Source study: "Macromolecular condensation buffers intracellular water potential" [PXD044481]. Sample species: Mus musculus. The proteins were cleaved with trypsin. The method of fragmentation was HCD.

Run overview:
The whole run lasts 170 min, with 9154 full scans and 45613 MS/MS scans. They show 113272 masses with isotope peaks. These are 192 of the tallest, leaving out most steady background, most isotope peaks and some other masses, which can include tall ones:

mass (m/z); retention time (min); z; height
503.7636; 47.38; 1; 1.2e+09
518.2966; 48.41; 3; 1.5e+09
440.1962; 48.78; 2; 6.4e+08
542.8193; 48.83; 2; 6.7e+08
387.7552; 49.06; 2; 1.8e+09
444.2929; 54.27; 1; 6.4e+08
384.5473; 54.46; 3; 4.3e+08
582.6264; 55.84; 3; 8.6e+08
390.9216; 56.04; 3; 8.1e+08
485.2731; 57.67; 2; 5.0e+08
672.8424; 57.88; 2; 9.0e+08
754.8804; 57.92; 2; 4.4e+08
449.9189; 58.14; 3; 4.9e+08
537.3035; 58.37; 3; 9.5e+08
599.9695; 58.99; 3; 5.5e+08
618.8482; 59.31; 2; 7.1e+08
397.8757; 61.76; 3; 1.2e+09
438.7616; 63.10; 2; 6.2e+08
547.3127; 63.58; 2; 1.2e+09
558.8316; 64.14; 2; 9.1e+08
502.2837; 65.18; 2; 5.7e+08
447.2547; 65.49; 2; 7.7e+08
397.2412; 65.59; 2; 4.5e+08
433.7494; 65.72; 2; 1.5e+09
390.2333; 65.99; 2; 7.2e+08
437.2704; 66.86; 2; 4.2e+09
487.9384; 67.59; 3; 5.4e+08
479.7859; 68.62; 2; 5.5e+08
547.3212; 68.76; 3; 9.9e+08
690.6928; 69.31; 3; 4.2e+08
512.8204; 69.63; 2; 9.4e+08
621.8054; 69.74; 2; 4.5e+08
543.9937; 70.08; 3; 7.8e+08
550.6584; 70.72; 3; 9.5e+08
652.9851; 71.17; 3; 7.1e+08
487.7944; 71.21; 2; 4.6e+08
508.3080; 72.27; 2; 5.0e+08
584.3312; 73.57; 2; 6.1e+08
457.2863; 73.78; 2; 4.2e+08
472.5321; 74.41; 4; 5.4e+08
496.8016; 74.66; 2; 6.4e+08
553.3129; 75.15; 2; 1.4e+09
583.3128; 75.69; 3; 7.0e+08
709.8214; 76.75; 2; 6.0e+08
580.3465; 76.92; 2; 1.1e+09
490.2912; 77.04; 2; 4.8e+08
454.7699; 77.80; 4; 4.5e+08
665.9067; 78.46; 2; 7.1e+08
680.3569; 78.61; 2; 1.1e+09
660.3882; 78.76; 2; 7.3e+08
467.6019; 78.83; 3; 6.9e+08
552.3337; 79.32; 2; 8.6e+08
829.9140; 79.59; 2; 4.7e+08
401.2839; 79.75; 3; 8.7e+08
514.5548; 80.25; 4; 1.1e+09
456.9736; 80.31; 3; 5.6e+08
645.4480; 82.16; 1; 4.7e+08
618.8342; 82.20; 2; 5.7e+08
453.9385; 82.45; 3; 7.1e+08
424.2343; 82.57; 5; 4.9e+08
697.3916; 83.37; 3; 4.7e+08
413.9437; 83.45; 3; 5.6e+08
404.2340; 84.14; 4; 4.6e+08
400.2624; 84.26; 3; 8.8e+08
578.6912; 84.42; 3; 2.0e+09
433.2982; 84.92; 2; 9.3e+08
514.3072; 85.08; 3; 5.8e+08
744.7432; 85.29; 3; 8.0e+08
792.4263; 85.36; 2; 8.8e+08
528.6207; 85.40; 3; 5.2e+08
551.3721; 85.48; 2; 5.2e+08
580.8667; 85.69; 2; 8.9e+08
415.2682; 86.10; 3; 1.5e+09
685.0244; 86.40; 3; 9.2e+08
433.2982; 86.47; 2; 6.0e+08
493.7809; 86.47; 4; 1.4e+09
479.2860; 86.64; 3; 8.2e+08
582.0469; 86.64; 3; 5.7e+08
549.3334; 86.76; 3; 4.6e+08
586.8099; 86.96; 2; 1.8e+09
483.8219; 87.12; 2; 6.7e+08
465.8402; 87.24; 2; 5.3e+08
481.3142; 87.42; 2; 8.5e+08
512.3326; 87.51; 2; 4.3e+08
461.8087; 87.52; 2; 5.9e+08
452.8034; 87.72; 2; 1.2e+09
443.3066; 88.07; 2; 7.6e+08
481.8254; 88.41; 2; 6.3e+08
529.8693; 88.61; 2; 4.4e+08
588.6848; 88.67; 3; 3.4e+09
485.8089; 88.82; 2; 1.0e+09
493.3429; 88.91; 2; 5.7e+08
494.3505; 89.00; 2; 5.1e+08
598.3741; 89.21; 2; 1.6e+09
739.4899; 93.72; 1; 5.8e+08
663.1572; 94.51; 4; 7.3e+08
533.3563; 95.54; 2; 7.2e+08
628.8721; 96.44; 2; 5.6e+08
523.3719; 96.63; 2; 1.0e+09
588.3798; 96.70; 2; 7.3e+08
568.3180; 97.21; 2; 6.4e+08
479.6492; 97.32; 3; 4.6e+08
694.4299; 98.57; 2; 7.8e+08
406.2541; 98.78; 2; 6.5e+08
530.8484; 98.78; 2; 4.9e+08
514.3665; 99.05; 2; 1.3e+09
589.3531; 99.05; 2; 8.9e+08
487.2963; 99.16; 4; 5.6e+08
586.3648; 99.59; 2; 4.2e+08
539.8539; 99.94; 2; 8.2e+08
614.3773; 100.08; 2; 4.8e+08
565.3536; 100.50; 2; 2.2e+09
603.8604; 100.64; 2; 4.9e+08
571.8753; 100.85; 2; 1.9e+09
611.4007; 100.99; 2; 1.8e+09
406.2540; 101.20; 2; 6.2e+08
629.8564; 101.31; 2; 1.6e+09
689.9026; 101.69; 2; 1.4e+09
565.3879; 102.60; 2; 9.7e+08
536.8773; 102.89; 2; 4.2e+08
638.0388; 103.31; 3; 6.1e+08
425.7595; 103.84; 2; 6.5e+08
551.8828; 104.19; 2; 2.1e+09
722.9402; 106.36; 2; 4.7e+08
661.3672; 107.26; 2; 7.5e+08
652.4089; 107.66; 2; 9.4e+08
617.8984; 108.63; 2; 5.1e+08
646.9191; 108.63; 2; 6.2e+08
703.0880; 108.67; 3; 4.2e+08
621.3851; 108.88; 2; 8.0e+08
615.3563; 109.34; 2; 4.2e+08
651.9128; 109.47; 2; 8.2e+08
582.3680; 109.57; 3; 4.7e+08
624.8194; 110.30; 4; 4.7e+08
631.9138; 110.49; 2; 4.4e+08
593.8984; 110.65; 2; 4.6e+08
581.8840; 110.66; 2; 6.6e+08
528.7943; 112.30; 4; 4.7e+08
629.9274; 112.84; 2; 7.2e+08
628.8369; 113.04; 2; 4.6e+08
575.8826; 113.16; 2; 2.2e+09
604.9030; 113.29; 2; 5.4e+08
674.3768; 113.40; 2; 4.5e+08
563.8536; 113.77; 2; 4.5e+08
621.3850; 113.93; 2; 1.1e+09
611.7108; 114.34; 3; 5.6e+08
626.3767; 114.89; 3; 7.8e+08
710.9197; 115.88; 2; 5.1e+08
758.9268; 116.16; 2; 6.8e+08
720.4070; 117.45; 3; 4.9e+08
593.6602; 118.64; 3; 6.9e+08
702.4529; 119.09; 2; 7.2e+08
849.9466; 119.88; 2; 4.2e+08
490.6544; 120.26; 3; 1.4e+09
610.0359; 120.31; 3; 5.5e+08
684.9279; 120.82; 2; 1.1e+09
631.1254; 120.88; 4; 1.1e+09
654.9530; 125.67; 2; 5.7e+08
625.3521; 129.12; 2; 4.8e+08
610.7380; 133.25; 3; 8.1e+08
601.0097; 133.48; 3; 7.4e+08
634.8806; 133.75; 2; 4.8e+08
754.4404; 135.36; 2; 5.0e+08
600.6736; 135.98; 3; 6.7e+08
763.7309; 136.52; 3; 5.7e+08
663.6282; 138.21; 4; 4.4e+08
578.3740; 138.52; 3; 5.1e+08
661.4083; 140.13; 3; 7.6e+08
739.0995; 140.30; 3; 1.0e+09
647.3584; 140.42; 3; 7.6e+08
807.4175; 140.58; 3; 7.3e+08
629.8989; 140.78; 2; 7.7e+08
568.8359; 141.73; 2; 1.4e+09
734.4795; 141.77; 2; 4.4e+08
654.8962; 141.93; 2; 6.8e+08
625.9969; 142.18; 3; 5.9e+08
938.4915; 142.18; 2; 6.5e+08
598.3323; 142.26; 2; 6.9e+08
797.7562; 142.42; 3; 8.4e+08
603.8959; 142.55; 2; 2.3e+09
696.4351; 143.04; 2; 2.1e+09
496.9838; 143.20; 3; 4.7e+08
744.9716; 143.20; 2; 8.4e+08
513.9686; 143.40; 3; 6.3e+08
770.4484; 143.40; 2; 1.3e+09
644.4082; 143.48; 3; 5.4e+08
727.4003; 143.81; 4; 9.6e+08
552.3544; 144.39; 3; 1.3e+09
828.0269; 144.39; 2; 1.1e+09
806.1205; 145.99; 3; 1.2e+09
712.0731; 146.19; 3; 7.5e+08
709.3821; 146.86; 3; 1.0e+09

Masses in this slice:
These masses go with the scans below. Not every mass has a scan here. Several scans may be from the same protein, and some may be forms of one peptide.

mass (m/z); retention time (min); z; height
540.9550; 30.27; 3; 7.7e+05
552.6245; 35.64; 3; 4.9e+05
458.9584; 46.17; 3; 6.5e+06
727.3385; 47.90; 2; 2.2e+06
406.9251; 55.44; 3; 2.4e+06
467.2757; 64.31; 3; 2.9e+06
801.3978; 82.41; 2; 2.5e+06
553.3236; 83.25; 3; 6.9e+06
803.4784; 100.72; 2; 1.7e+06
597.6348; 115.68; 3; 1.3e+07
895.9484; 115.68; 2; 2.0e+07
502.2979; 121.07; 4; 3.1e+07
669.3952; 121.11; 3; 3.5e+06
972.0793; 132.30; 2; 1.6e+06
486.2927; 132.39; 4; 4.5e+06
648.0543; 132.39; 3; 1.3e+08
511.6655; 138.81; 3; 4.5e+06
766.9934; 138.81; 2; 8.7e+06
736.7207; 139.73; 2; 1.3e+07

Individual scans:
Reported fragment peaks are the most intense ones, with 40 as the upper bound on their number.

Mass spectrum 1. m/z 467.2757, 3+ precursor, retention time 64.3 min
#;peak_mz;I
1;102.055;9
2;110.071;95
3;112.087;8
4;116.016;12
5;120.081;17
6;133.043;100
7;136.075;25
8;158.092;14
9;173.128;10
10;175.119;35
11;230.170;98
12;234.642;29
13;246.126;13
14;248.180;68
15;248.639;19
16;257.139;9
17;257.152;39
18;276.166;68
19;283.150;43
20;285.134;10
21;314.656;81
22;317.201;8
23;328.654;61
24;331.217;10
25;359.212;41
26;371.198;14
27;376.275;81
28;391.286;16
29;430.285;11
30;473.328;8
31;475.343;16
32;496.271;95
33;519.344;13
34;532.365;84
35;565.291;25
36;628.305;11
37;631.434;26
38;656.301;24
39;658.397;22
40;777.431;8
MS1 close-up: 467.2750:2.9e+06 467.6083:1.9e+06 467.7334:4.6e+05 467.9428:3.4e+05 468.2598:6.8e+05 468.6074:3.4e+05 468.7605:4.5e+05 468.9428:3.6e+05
Top hit: [TMT6plex]-EHC[Carbamidomethyl]LVGVK[TMT6plex] (99%)
Explained peaks: imm E at 102.055 | imm H at 110.071 | imm C(cam) at 133.043 | whole tag at 230.170 | b2++ at 248.639 | b3++ at 328.654 | a1 at 331.217 | b1 at 359.212 | y1 at 376.275 | y2 at 475.343 | b2 at 496.271 | y3 at 532.365 | a3 at 628.305 | y4 at 631.434 | b3 at 656.301

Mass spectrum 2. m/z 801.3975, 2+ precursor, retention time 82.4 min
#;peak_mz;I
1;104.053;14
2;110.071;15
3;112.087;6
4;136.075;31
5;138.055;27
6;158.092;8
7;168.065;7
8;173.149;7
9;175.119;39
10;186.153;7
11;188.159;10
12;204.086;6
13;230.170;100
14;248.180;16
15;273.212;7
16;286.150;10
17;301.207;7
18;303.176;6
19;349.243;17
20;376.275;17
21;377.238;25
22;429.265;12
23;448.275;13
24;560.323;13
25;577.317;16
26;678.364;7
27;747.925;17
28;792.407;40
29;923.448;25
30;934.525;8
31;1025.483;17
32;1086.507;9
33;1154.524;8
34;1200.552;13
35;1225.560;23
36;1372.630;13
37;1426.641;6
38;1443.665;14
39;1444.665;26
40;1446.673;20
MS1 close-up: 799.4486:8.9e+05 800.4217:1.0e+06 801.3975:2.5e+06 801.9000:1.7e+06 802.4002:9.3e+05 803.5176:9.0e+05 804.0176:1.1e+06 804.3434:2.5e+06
Top hit: [TMT6plex]-FAETNMYNVQR (99%)
Explained peaks: imm M at 104.053 | imm R-NH3 at 112.087 | imm Y at 136.075 | y1-NH3 at 158.092 | y1 at 175.119 | whole tag at 230.170 | y2-NH3 at 286.150 | y2 at 303.176 | a1 at 349.243 | b1 at 377.238 | b2 at 448.275 | b3 at 577.317 | b4 at 678.364 | b5 at 792.407 | b6 at 923.448 | y8 at 1025.483 | b7 at 1086.507 | y9 at 1154.524 | b8 at 1200.552 | y10 at 1225.560

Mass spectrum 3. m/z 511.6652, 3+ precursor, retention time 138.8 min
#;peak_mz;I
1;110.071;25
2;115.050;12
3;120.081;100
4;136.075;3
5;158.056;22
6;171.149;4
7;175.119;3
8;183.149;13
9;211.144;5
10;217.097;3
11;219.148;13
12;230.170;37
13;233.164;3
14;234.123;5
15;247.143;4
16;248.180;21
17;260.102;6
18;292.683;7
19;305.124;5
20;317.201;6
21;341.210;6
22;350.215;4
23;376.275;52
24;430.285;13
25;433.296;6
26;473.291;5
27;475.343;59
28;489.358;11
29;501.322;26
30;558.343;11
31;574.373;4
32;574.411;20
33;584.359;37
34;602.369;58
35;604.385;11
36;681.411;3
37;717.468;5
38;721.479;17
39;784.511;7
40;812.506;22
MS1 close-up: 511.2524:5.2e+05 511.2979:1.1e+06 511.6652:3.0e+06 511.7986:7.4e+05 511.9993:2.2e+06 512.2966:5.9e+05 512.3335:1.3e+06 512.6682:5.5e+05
Top hit: [TMT6plex]-SLATPIFVVK[TMT6plex] (99%)
Explained peaks: imm F at 120.081 | internal-PI-CO at 183.149 | internal-PI at 211.144 | internal-FV-CO at 219.148 | whole tag at 230.170 | internal-FV at 247.143 | b1 at 317.201 | y1 at 376.275 | b2 at 430.285 | y2 at 475.343 | b3 at 501.322 | a4 at 574.373 | y3 at 574.411 | b4-H2O at 584.359 | b4 at 602.369 | b5-H2O at 681.411 | y4 at 721.479 | a6 at 784.511 | b6 at 812.506

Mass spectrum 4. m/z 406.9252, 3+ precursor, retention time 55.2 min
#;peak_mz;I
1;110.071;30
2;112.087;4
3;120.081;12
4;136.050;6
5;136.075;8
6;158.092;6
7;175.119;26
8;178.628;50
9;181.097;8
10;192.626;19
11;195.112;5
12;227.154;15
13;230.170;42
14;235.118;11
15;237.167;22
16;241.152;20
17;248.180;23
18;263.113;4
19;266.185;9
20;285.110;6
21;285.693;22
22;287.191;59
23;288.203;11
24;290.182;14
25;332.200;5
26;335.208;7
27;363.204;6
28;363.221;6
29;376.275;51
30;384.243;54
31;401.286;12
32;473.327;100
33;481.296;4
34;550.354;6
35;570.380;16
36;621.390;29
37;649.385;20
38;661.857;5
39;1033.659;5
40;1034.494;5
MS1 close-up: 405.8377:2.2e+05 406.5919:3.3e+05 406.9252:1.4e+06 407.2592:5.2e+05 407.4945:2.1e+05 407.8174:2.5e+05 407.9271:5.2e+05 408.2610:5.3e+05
Top hit: [TMT6plex]-GPPPAPPK[TMT6plex] (99%)
Explained peaks: internal-PP at 195.112 | whole tag at 230.170 | y2++ at 237.167 | y3++ at 285.693 | b1 at 287.191 | internal-PPPA at 363.204 | y1 at 376.275 | b2 at 384.243 | y2 at 473.327 | b3 at 481.296 | y3 at 570.380 | a5 at 621.390 | b5 at 649.385

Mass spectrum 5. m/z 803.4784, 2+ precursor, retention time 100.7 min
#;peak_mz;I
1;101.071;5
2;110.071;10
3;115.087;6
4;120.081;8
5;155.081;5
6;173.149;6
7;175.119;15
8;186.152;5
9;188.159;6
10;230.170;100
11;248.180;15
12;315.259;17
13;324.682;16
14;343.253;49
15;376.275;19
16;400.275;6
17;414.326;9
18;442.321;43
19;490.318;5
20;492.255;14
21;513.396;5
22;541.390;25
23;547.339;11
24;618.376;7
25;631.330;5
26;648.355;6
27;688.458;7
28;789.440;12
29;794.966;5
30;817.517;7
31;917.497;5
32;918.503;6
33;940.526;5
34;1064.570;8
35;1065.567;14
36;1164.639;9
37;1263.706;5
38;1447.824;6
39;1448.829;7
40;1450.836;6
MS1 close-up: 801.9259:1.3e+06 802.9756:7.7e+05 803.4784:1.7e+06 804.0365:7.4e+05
Top hit: [TMT6plex]-LVVFQGNAGNK[TMT6plex] at M+1 (99%)
Explained peaks: imm Q at 101.071 | imm F at 120.081 | whole tag at 230.170 | a1 at 315.259 | b1 at 343.253 | y1 at 376.275 | a2 at 414.326 | b2 at 442.321 | y2 at 490.318 | a3 at 513.396 | b3 at 541.390 | y3 at 547.339 | y4 at 618.376 | b4 at 688.458 | y6 at 789.440 | y7 at 917.497 | y7 isotope at 918.503 | y8 at 1064.570 | y8 isotope at 1065.567

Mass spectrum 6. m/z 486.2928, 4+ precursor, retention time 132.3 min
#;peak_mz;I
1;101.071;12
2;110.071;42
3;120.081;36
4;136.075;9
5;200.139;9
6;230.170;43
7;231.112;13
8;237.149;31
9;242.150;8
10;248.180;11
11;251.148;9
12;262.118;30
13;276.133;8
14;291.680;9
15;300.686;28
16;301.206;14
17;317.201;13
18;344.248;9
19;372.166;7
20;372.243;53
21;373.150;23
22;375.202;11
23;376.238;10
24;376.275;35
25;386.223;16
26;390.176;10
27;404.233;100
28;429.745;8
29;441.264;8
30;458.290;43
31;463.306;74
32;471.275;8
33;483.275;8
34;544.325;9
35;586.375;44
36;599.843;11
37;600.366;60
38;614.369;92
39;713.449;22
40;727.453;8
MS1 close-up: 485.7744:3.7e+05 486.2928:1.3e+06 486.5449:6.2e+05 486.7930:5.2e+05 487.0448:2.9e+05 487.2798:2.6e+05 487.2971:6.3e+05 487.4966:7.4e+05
Top hit: [TMT6plex]-SSPLIQFNLLHSK[TMT6plex] (99%)
Explained peaks: imm Q at 101.071 | imm H at 110.071 | imm F at 120.081 | whole tag at 230.170 | internal-IQ at 242.150 | internal-LH at 251.148 | internal-FN at 262.118 | internal-QF at 276.133 | y3-H2O++ at 291.680 | y3++ at 300.686 | b1 at 317.201 | internal-FNL at 375.202 | a2 at 376.238 | y1 at 376.275 | b2-H2O at 386.223 | internal-QFN at 390.176 | b2 at 404.233 | y2 at 463.306 | b3-H2O at 483.275 | y7++ at 544.325 | a4 at 586.375 | y8-NH3++ at 599.843 | y3 at 600.366 | b4 at 614.369 | y4 at 713.449 | b5 at 727.453

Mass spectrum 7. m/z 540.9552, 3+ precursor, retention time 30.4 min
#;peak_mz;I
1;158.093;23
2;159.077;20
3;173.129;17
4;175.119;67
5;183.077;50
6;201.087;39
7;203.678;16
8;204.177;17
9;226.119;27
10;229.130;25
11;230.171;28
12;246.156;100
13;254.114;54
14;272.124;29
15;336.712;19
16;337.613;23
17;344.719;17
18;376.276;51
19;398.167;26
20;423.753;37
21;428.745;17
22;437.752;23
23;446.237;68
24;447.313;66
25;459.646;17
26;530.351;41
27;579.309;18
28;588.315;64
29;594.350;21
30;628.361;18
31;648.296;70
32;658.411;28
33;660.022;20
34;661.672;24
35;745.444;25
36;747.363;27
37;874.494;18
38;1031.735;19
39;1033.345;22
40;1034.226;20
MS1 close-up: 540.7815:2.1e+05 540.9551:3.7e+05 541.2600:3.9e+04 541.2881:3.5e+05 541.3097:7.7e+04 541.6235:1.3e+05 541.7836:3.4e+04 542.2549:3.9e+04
Top hit: [TMT6plex]-RTASAGTVSDAEAR (90%)
Explained peaks: y1-NH3 at 158.093 | internal-AS at 159.077 | y1 at 175.119 | internal-AE-H2O at 183.077 | internal-AE at 201.087 | y2-NH3 at 229.130 | whole tag at 230.171 | y2 at 246.156 | internal-AEA-H2O at 254.114 | internal-AEA at 272.124 | b7-H2O++ at 428.745 | b7++ at 437.752 | y4 at 446.237 | b10-H2O++ at 579.309 | b10++ at 588.315 | b4-NH3 at 628.361 | y6 at 648.296 | y7 at 747.363 | b7 at 874.494

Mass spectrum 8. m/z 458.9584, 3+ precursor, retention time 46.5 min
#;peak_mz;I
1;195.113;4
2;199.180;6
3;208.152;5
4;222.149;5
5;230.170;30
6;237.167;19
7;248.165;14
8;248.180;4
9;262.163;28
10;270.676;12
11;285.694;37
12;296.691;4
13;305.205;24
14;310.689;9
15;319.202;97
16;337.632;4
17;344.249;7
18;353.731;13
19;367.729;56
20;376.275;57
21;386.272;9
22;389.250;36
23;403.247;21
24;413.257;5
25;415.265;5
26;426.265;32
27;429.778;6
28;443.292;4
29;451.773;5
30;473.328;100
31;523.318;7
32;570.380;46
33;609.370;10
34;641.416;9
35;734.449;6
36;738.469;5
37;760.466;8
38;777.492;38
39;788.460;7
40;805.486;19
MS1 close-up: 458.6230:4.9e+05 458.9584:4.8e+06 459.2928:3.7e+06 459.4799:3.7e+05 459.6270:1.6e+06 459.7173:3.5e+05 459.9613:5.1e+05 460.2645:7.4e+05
Against scan 4, the neutral mass is about 156.10 Da heavier. Recurring here: scan 4's y1, y2, y2++, y3 and y3++. Moved by the same mass: scan 4's b1 to 443.292 (b2 here), b5 to 805.486 (b6 here).
Top hit: [TMT6plex]-RGPPPAPPK[TMT6plex] (99%)
Explained peaks: internal-PP at 195.113 | b2++ at 222.149 | whole tag at 230.170 | y2++ at 237.167 | b3-NH3++ at 262.163 | b3++ at 270.676 | y3++ at 285.694 | b4-NH3++ at 310.689 | b4++ at 319.202 | b5++ at 367.729 | y1 at 376.275 | b1 at 386.272 | b6++ at 403.247 | b2-NH3 at 426.265 | b2 at 443.292 | b7++ at 451.773 | y2 at 473.328 | b3-NH3 at 523.318 | y3 at 570.380 | y4 at 641.416 | b5 at 734.449 | y5 at 738.469 | a6 at 777.492 | b6-NH3 at 788.460 | b6 at 805.486

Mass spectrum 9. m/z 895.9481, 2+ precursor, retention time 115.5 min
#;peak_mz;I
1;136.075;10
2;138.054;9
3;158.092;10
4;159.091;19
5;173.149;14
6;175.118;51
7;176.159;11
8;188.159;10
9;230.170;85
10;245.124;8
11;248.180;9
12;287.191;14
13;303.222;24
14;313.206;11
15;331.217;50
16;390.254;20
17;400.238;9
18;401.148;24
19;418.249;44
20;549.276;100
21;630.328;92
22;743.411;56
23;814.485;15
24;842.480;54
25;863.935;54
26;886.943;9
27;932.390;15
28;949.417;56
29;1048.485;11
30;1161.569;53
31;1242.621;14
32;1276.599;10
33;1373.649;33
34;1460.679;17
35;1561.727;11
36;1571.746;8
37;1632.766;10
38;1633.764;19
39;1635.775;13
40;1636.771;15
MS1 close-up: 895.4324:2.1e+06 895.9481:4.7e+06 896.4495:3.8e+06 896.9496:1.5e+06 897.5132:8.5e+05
Top hit: [TMT6plex]-TSPDLVPMGDWTSR (99%)
Explained peaks: y1-NH3 at 158.092 | imm W at 159.091 | y1 at 175.118 | whole tag at 230.170 | y2-NH3 at 245.124 | a1 at 303.222 | b1 at 331.217 | a2 at 390.254 | b2-H2O at 400.238 | internal-PMGD at 401.148 | b2 at 418.249 | y4 at 549.276 | b4 at 630.328 | b5 at 743.411 | a6 at 814.485 | b6 at 842.480 | precursor-H2O++ at 886.943 | y8-NH3 at 932.390 | y8 at 949.417 | y9 at 1048.485 | y10 at 1161.569 | b10 at 1242.621 | y11 at 1276.599 | y12 at 1373.649 | y13 at 1460.679

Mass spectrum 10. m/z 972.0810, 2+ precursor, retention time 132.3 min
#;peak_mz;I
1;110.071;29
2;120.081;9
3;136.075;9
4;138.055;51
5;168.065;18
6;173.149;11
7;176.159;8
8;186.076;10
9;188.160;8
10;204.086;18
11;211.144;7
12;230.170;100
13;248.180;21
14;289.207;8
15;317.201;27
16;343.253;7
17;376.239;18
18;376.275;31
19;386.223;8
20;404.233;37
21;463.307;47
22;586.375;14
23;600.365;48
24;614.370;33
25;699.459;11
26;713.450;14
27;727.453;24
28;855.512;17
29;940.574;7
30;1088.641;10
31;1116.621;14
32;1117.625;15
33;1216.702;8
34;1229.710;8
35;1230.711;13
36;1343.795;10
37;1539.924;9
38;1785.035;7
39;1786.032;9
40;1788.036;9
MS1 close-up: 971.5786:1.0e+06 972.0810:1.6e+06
Top hit: [TMT6plex]-SSPLIQFNLLHSK[TMT6plex] at M+1 (99%)
Explained peaks: imm H at 110.071 | imm F at 120.081 | internal-PL at 211.144 | whole tag at 230.170 | a1 at 289.207 | b1 at 317.201 | a2 at 376.239 | y1 at 376.275 | b2-H2O at 386.223 | b2 at 404.233 | y2 at 463.307 | a4 at 586.375 | y3 at 600.365 | b4 at 614.370 | a5 at 699.459 | y4 at 713.450 | b5 at 727.453 | b6 at 855.512 | y6 at 940.574 | b8 at 1116.621 | b8 isotope at 1117.625 | b9 at 1229.710 | b9 isotope at 1230.711

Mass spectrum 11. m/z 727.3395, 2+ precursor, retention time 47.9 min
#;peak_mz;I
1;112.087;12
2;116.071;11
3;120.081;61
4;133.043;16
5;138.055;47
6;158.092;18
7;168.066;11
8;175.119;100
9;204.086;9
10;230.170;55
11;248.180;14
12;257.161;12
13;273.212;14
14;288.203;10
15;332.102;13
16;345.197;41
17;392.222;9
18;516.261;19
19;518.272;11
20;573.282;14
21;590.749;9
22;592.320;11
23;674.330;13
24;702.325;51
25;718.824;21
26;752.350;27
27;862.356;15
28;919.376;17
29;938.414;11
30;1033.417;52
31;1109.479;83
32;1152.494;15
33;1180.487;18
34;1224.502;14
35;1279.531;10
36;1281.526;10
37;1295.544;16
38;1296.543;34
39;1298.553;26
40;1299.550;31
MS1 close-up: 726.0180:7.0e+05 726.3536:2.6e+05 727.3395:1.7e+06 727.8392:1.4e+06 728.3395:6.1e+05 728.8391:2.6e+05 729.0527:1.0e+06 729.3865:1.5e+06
Top hit: [TMT6plex]-DGNGEC[Carbamidomethyl]GNFVR (99%)
Explained peaks: imm R-NH3 at 112.087 | imm F at 120.081 | imm C(cam) at 133.043 | y1-NH3 at 158.092 | y1 at 175.119 | whole tag at 230.170 | y2-NH3 at 257.161 | internal-C[Carbamidomethyl]GN at 332.102 | b1 at 345.197 | b3 at 516.261 | y4-NH3 at 518.272 | b4 at 573.282 | y5 at 592.320 | a5 at 674.330 | b5 at 702.325 | precursor-NH3++ at 718.824 | y6 at 752.350 | b6 at 862.356 | b7 at 919.376 | y8 at 938.414 | b8 at 1033.417 | y10 at 1109.479 | a9 at 1152.494 | b9 at 1180.487

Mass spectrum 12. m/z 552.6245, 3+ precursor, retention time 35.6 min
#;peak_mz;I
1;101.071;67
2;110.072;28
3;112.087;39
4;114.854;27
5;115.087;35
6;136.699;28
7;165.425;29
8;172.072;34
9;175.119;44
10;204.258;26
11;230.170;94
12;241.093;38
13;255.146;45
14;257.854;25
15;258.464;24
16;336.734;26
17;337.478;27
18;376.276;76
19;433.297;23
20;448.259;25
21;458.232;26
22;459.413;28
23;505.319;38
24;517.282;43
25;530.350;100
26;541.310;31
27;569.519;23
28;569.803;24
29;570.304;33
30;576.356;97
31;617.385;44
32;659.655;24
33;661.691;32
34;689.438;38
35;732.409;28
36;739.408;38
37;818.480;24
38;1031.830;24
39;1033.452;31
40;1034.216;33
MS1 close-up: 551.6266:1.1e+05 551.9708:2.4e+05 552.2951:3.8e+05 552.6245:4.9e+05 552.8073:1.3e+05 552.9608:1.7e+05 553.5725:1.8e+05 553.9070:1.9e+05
Top hit: [TMT6plex]-ATDGADRPTPTAPR at M+1 (75%); else another sequence or form (25%)
Explained peaks: imm R-NH3 at 112.087 | y1 at 175.119 | whole tag at 230.170 | y2-NH3 at 255.146 | y8++ at 448.259 | b3 at 517.282 | y5 at 541.310 | y11++ at 569.803 | y11++ isotope at 570.304 | y7 at 739.408

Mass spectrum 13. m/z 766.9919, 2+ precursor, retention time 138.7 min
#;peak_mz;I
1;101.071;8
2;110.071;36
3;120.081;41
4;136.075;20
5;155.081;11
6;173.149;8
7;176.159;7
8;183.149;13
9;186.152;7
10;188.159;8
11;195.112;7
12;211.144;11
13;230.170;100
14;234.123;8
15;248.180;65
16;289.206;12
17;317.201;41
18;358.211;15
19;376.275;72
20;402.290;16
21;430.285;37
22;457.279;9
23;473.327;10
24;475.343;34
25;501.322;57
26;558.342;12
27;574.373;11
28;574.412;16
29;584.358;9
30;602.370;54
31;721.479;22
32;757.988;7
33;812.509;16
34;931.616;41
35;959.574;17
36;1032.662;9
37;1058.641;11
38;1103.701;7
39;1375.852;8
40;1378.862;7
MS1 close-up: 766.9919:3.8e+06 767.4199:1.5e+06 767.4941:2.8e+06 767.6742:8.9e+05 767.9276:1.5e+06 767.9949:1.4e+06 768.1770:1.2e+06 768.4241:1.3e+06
Same neutral mass as scan 3, in a different charge state and at about the same time. Recurring here: that scan's b2, b3, b4, b6, y1, y2, y3 and y4.
Top hit: [TMT6plex]-SLATPIFVVK[TMT6plex] (99%)
Explained peaks: imm F at 120.081 | internal-PI-CO at 183.149 | internal-PI at 211.144 | whole tag at 230.170 | a1 at 289.206 | b1 at 317.201 | internal-PIF at 358.211 | y1 at 376.275 | a2 at 402.290 | b2 at 430.285 | internal-PIFV at 457.279 | a3 at 473.327 | y2 at 475.343 | b3 at 501.322 | a4 at 574.373 | y3 at 574.412 | b4-H2O at 584.358 | b4 at 602.370 | y4 at 721.479 | precursor-H2O++ at 757.988 | b6 at 812.509 | y6 at 931.616 | b7 at 959.574 | y7 at 1032.662 | b8 at 1058.641 | y8 at 1103.701

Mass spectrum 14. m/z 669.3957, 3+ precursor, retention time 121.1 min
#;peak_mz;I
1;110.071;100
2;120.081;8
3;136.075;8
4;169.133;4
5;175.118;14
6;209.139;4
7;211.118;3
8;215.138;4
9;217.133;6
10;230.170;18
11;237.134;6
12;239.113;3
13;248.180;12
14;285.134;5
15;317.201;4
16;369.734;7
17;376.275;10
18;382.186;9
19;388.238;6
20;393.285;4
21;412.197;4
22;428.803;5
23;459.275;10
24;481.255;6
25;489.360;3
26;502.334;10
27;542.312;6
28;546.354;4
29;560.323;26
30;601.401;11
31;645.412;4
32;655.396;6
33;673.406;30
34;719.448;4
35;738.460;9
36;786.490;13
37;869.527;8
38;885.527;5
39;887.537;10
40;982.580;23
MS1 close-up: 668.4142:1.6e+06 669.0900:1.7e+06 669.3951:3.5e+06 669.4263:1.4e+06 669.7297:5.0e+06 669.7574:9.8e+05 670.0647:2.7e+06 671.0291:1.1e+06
Top hit: [TMT6plex]-SAATLITHPFHVITLR (99%)
Explained peaks: imm H at 110.071 | imm F at 120.081 | y1 at 175.118 | internal-HV-CO at 209.139 | internal-TH-CO at 211.118 | internal-TL at 215.138 | whole tag at 230.170 | internal-HV at 237.134 | internal-TH at 239.113 | internal-FH at 285.134 | b1 at 317.201 | y6++ at 369.734 | internal-HPF at 382.186 | b2 at 388.238 | b3 at 459.275 | internal-PFHV at 481.255 | y4 at 502.334 | b4-H2O at 542.312 | b4 at 560.323 | y5 at 601.401 | a5 at 645.412 | b5-H2O at 655.396 | b5 at 673.406 | y6 at 738.460 | b6 at 786.490 | b7-H2O at 869.527 | y7 at 885.527 | b7 at 887.537 | y8 at 982.580

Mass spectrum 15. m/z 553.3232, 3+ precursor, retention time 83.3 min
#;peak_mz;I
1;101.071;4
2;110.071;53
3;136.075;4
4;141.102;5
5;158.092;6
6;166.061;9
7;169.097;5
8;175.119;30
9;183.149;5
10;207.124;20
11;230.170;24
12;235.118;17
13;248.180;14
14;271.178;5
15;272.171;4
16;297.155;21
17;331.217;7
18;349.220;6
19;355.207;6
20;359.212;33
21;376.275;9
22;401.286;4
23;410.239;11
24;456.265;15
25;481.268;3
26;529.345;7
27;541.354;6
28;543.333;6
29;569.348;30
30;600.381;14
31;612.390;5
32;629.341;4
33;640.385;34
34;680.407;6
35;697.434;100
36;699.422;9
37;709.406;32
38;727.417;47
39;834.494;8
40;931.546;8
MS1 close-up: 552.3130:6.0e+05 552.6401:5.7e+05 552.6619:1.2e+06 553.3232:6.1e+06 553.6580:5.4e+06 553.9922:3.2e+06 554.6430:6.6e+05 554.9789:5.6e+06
Top hit: [TMT6plex]-EPLASPHPAQLLR (99%)
Explained peaks: imm Q at 101.071 | imm H at 110.071 | internal-PA-CO at 141.102 | y1-NH3 at 158.092 | internal-PA at 169.097 | y1 at 175.119 | internal-PH-CO at 207.124 | whole tag at 230.170 | internal-PH at 235.118 | y2-NH3 at 271.178 | internal-PAQ at 297.155 | a1 at 331.217 | y6++ at 349.220 | b1 at 359.212 | y3 at 401.286 | internal-PAQL at 410.239 | b2 at 456.265 | b7++ at 481.268 | y4 at 529.345 | a3 at 541.354 | b3 at 569.348 | y5 at 600.381 | a4 at 612.390 | b10++ at 629.341 | b4 at 640.385 | y6-NH3 at 680.407 | y6 at 697.434 | a5 at 699.422 | b5-H2O at 709.406 | b5 at 727.417 | y7 at 834.494 | y8 at 931.546

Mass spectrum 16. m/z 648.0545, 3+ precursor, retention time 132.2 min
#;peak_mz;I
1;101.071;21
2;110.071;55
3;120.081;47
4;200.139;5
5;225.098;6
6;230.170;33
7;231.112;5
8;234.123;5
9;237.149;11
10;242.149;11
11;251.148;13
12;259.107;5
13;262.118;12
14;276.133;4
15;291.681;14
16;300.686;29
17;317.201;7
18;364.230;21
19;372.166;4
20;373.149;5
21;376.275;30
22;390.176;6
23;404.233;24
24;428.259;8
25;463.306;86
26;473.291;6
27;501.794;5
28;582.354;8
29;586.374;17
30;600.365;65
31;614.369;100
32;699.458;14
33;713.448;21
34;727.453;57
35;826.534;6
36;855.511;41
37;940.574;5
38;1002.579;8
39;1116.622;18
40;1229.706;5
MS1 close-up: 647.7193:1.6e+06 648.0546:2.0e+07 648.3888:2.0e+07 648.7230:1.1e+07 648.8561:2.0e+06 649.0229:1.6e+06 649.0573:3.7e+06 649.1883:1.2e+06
Same neutral mass as scan 6, in a different charge state and at about the same time. The peaks in common include scan 6's b2, b4, b5, y1, y2, y3, y3++ and y4.
Top hit: [TMT6plex]-SSPLIQFNLLHSK[TMT6plex] (99%)
Explained peaks: imm Q at 101.071 | imm H at 110.071 | imm F at 120.081 | internal-HS at 225.098 | whole tag at 230.170 | internal-FN-CO at 234.123 | internal-IQ at 242.149 | internal-LH at 251.148 | internal-FN at 262.118 | internal-QF at 276.133 | y3-H2O++ at 291.681 | y3++ at 300.686 | b1 at 317.201 | internal-LLH at 364.230 | y1 at 376.275 | internal-QFN at 390.176 | b2 at 404.233 | y2 at 463.306 | a3 at 473.291 | y3-H2O at 582.354 | a4 at 586.374 | y3 at 600.365 | b4 at 614.369 | a5 at 699.458 | y4 at 713.448 | b5 at 727.453 | y5 at 826.534 | b6 at 855.511 | y6 at 940.574 | b7 at 1002.579 | b8 at 1116.622 | b9 at 1229.706

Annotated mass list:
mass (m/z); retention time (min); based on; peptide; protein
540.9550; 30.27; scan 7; [TMT6plex]-RTASAGTVSDAEAR; Raph1
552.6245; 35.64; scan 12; [TMT6plex]-ATDGADRPTPTAPR at M+1 (uncertain); Sema3f, if the peptide is right
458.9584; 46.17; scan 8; [TMT6plex]-RGPPPAPPK[TMT6plex]; Raph1
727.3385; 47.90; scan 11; [TMT6plex]-DGNGEC[Carbamidomethyl]GNFVR; Sema3f
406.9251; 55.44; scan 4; [TMT6plex]-GPPPAPPK[TMT6plex]; Raph1
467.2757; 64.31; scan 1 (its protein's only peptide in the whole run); [TMT6plex]-EHC[Carbamidomethyl]LVGVK[TMT6plex]; Mettl3 (rests on one peptide)
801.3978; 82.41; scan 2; [TMT6plex]-FAETNMYNVQR; Vill
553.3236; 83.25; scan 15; [TMT6plex]-EPLASPHPAQLLR; Acin1
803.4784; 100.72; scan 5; [TMT6plex]-LVVFQGNAGNK[TMT6plex] at M+1; Vill
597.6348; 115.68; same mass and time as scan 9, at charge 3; [TMT6plex]-TSPDLVPMGDWTSR; Ap2a2
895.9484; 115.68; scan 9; [TMT6plex]-TSPDLVPMGDWTSR; Ap2a2
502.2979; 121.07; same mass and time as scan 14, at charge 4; [TMT6plex]-SAATLITHPFHVITLR; Mtch2
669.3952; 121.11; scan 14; [TMT6plex]-SAATLITHPFHVITLR; Mtch2
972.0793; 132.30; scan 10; [TMT6plex]-SSPLIQFNLLHSK[TMT6plex] at M+1; Ap2a2
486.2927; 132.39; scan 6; [TMT6plex]-SSPLIQFNLLHSK[TMT6plex]; Ap2a2
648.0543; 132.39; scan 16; [TMT6plex]-SSPLIQFNLLHSK[TMT6plex]; Ap2a2
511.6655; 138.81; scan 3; [TMT6plex]-SLATPIFVVK[TMT6plex]; Vill
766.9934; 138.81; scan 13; [TMT6plex]-SLATPIFVVK[TMT6plex]; Vill
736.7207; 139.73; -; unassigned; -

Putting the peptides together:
- Scans 2, 3, 5 and 13: 3 peptides of Villin-like protein (Vill, Q91YD6). These scans cover residues 128-138, 489-499 and 682-691 of its 859 residues.
- Scans 4, 7 and 8: 3 peptides of Ras association (RalGDS/AF-6) and pleckstrin homology domains 1 (Raph1, F2Z3U3). These scans cover residues 189-202 and 1247-1255 of its 1266 residues.
- Scans 6, 9, 10 and 16: 2 peptides of AP-2 complex subunit alpha-2 (Ap2a2, P17427). These scans cover residues 178-191 and 516-528 of its 938 residues.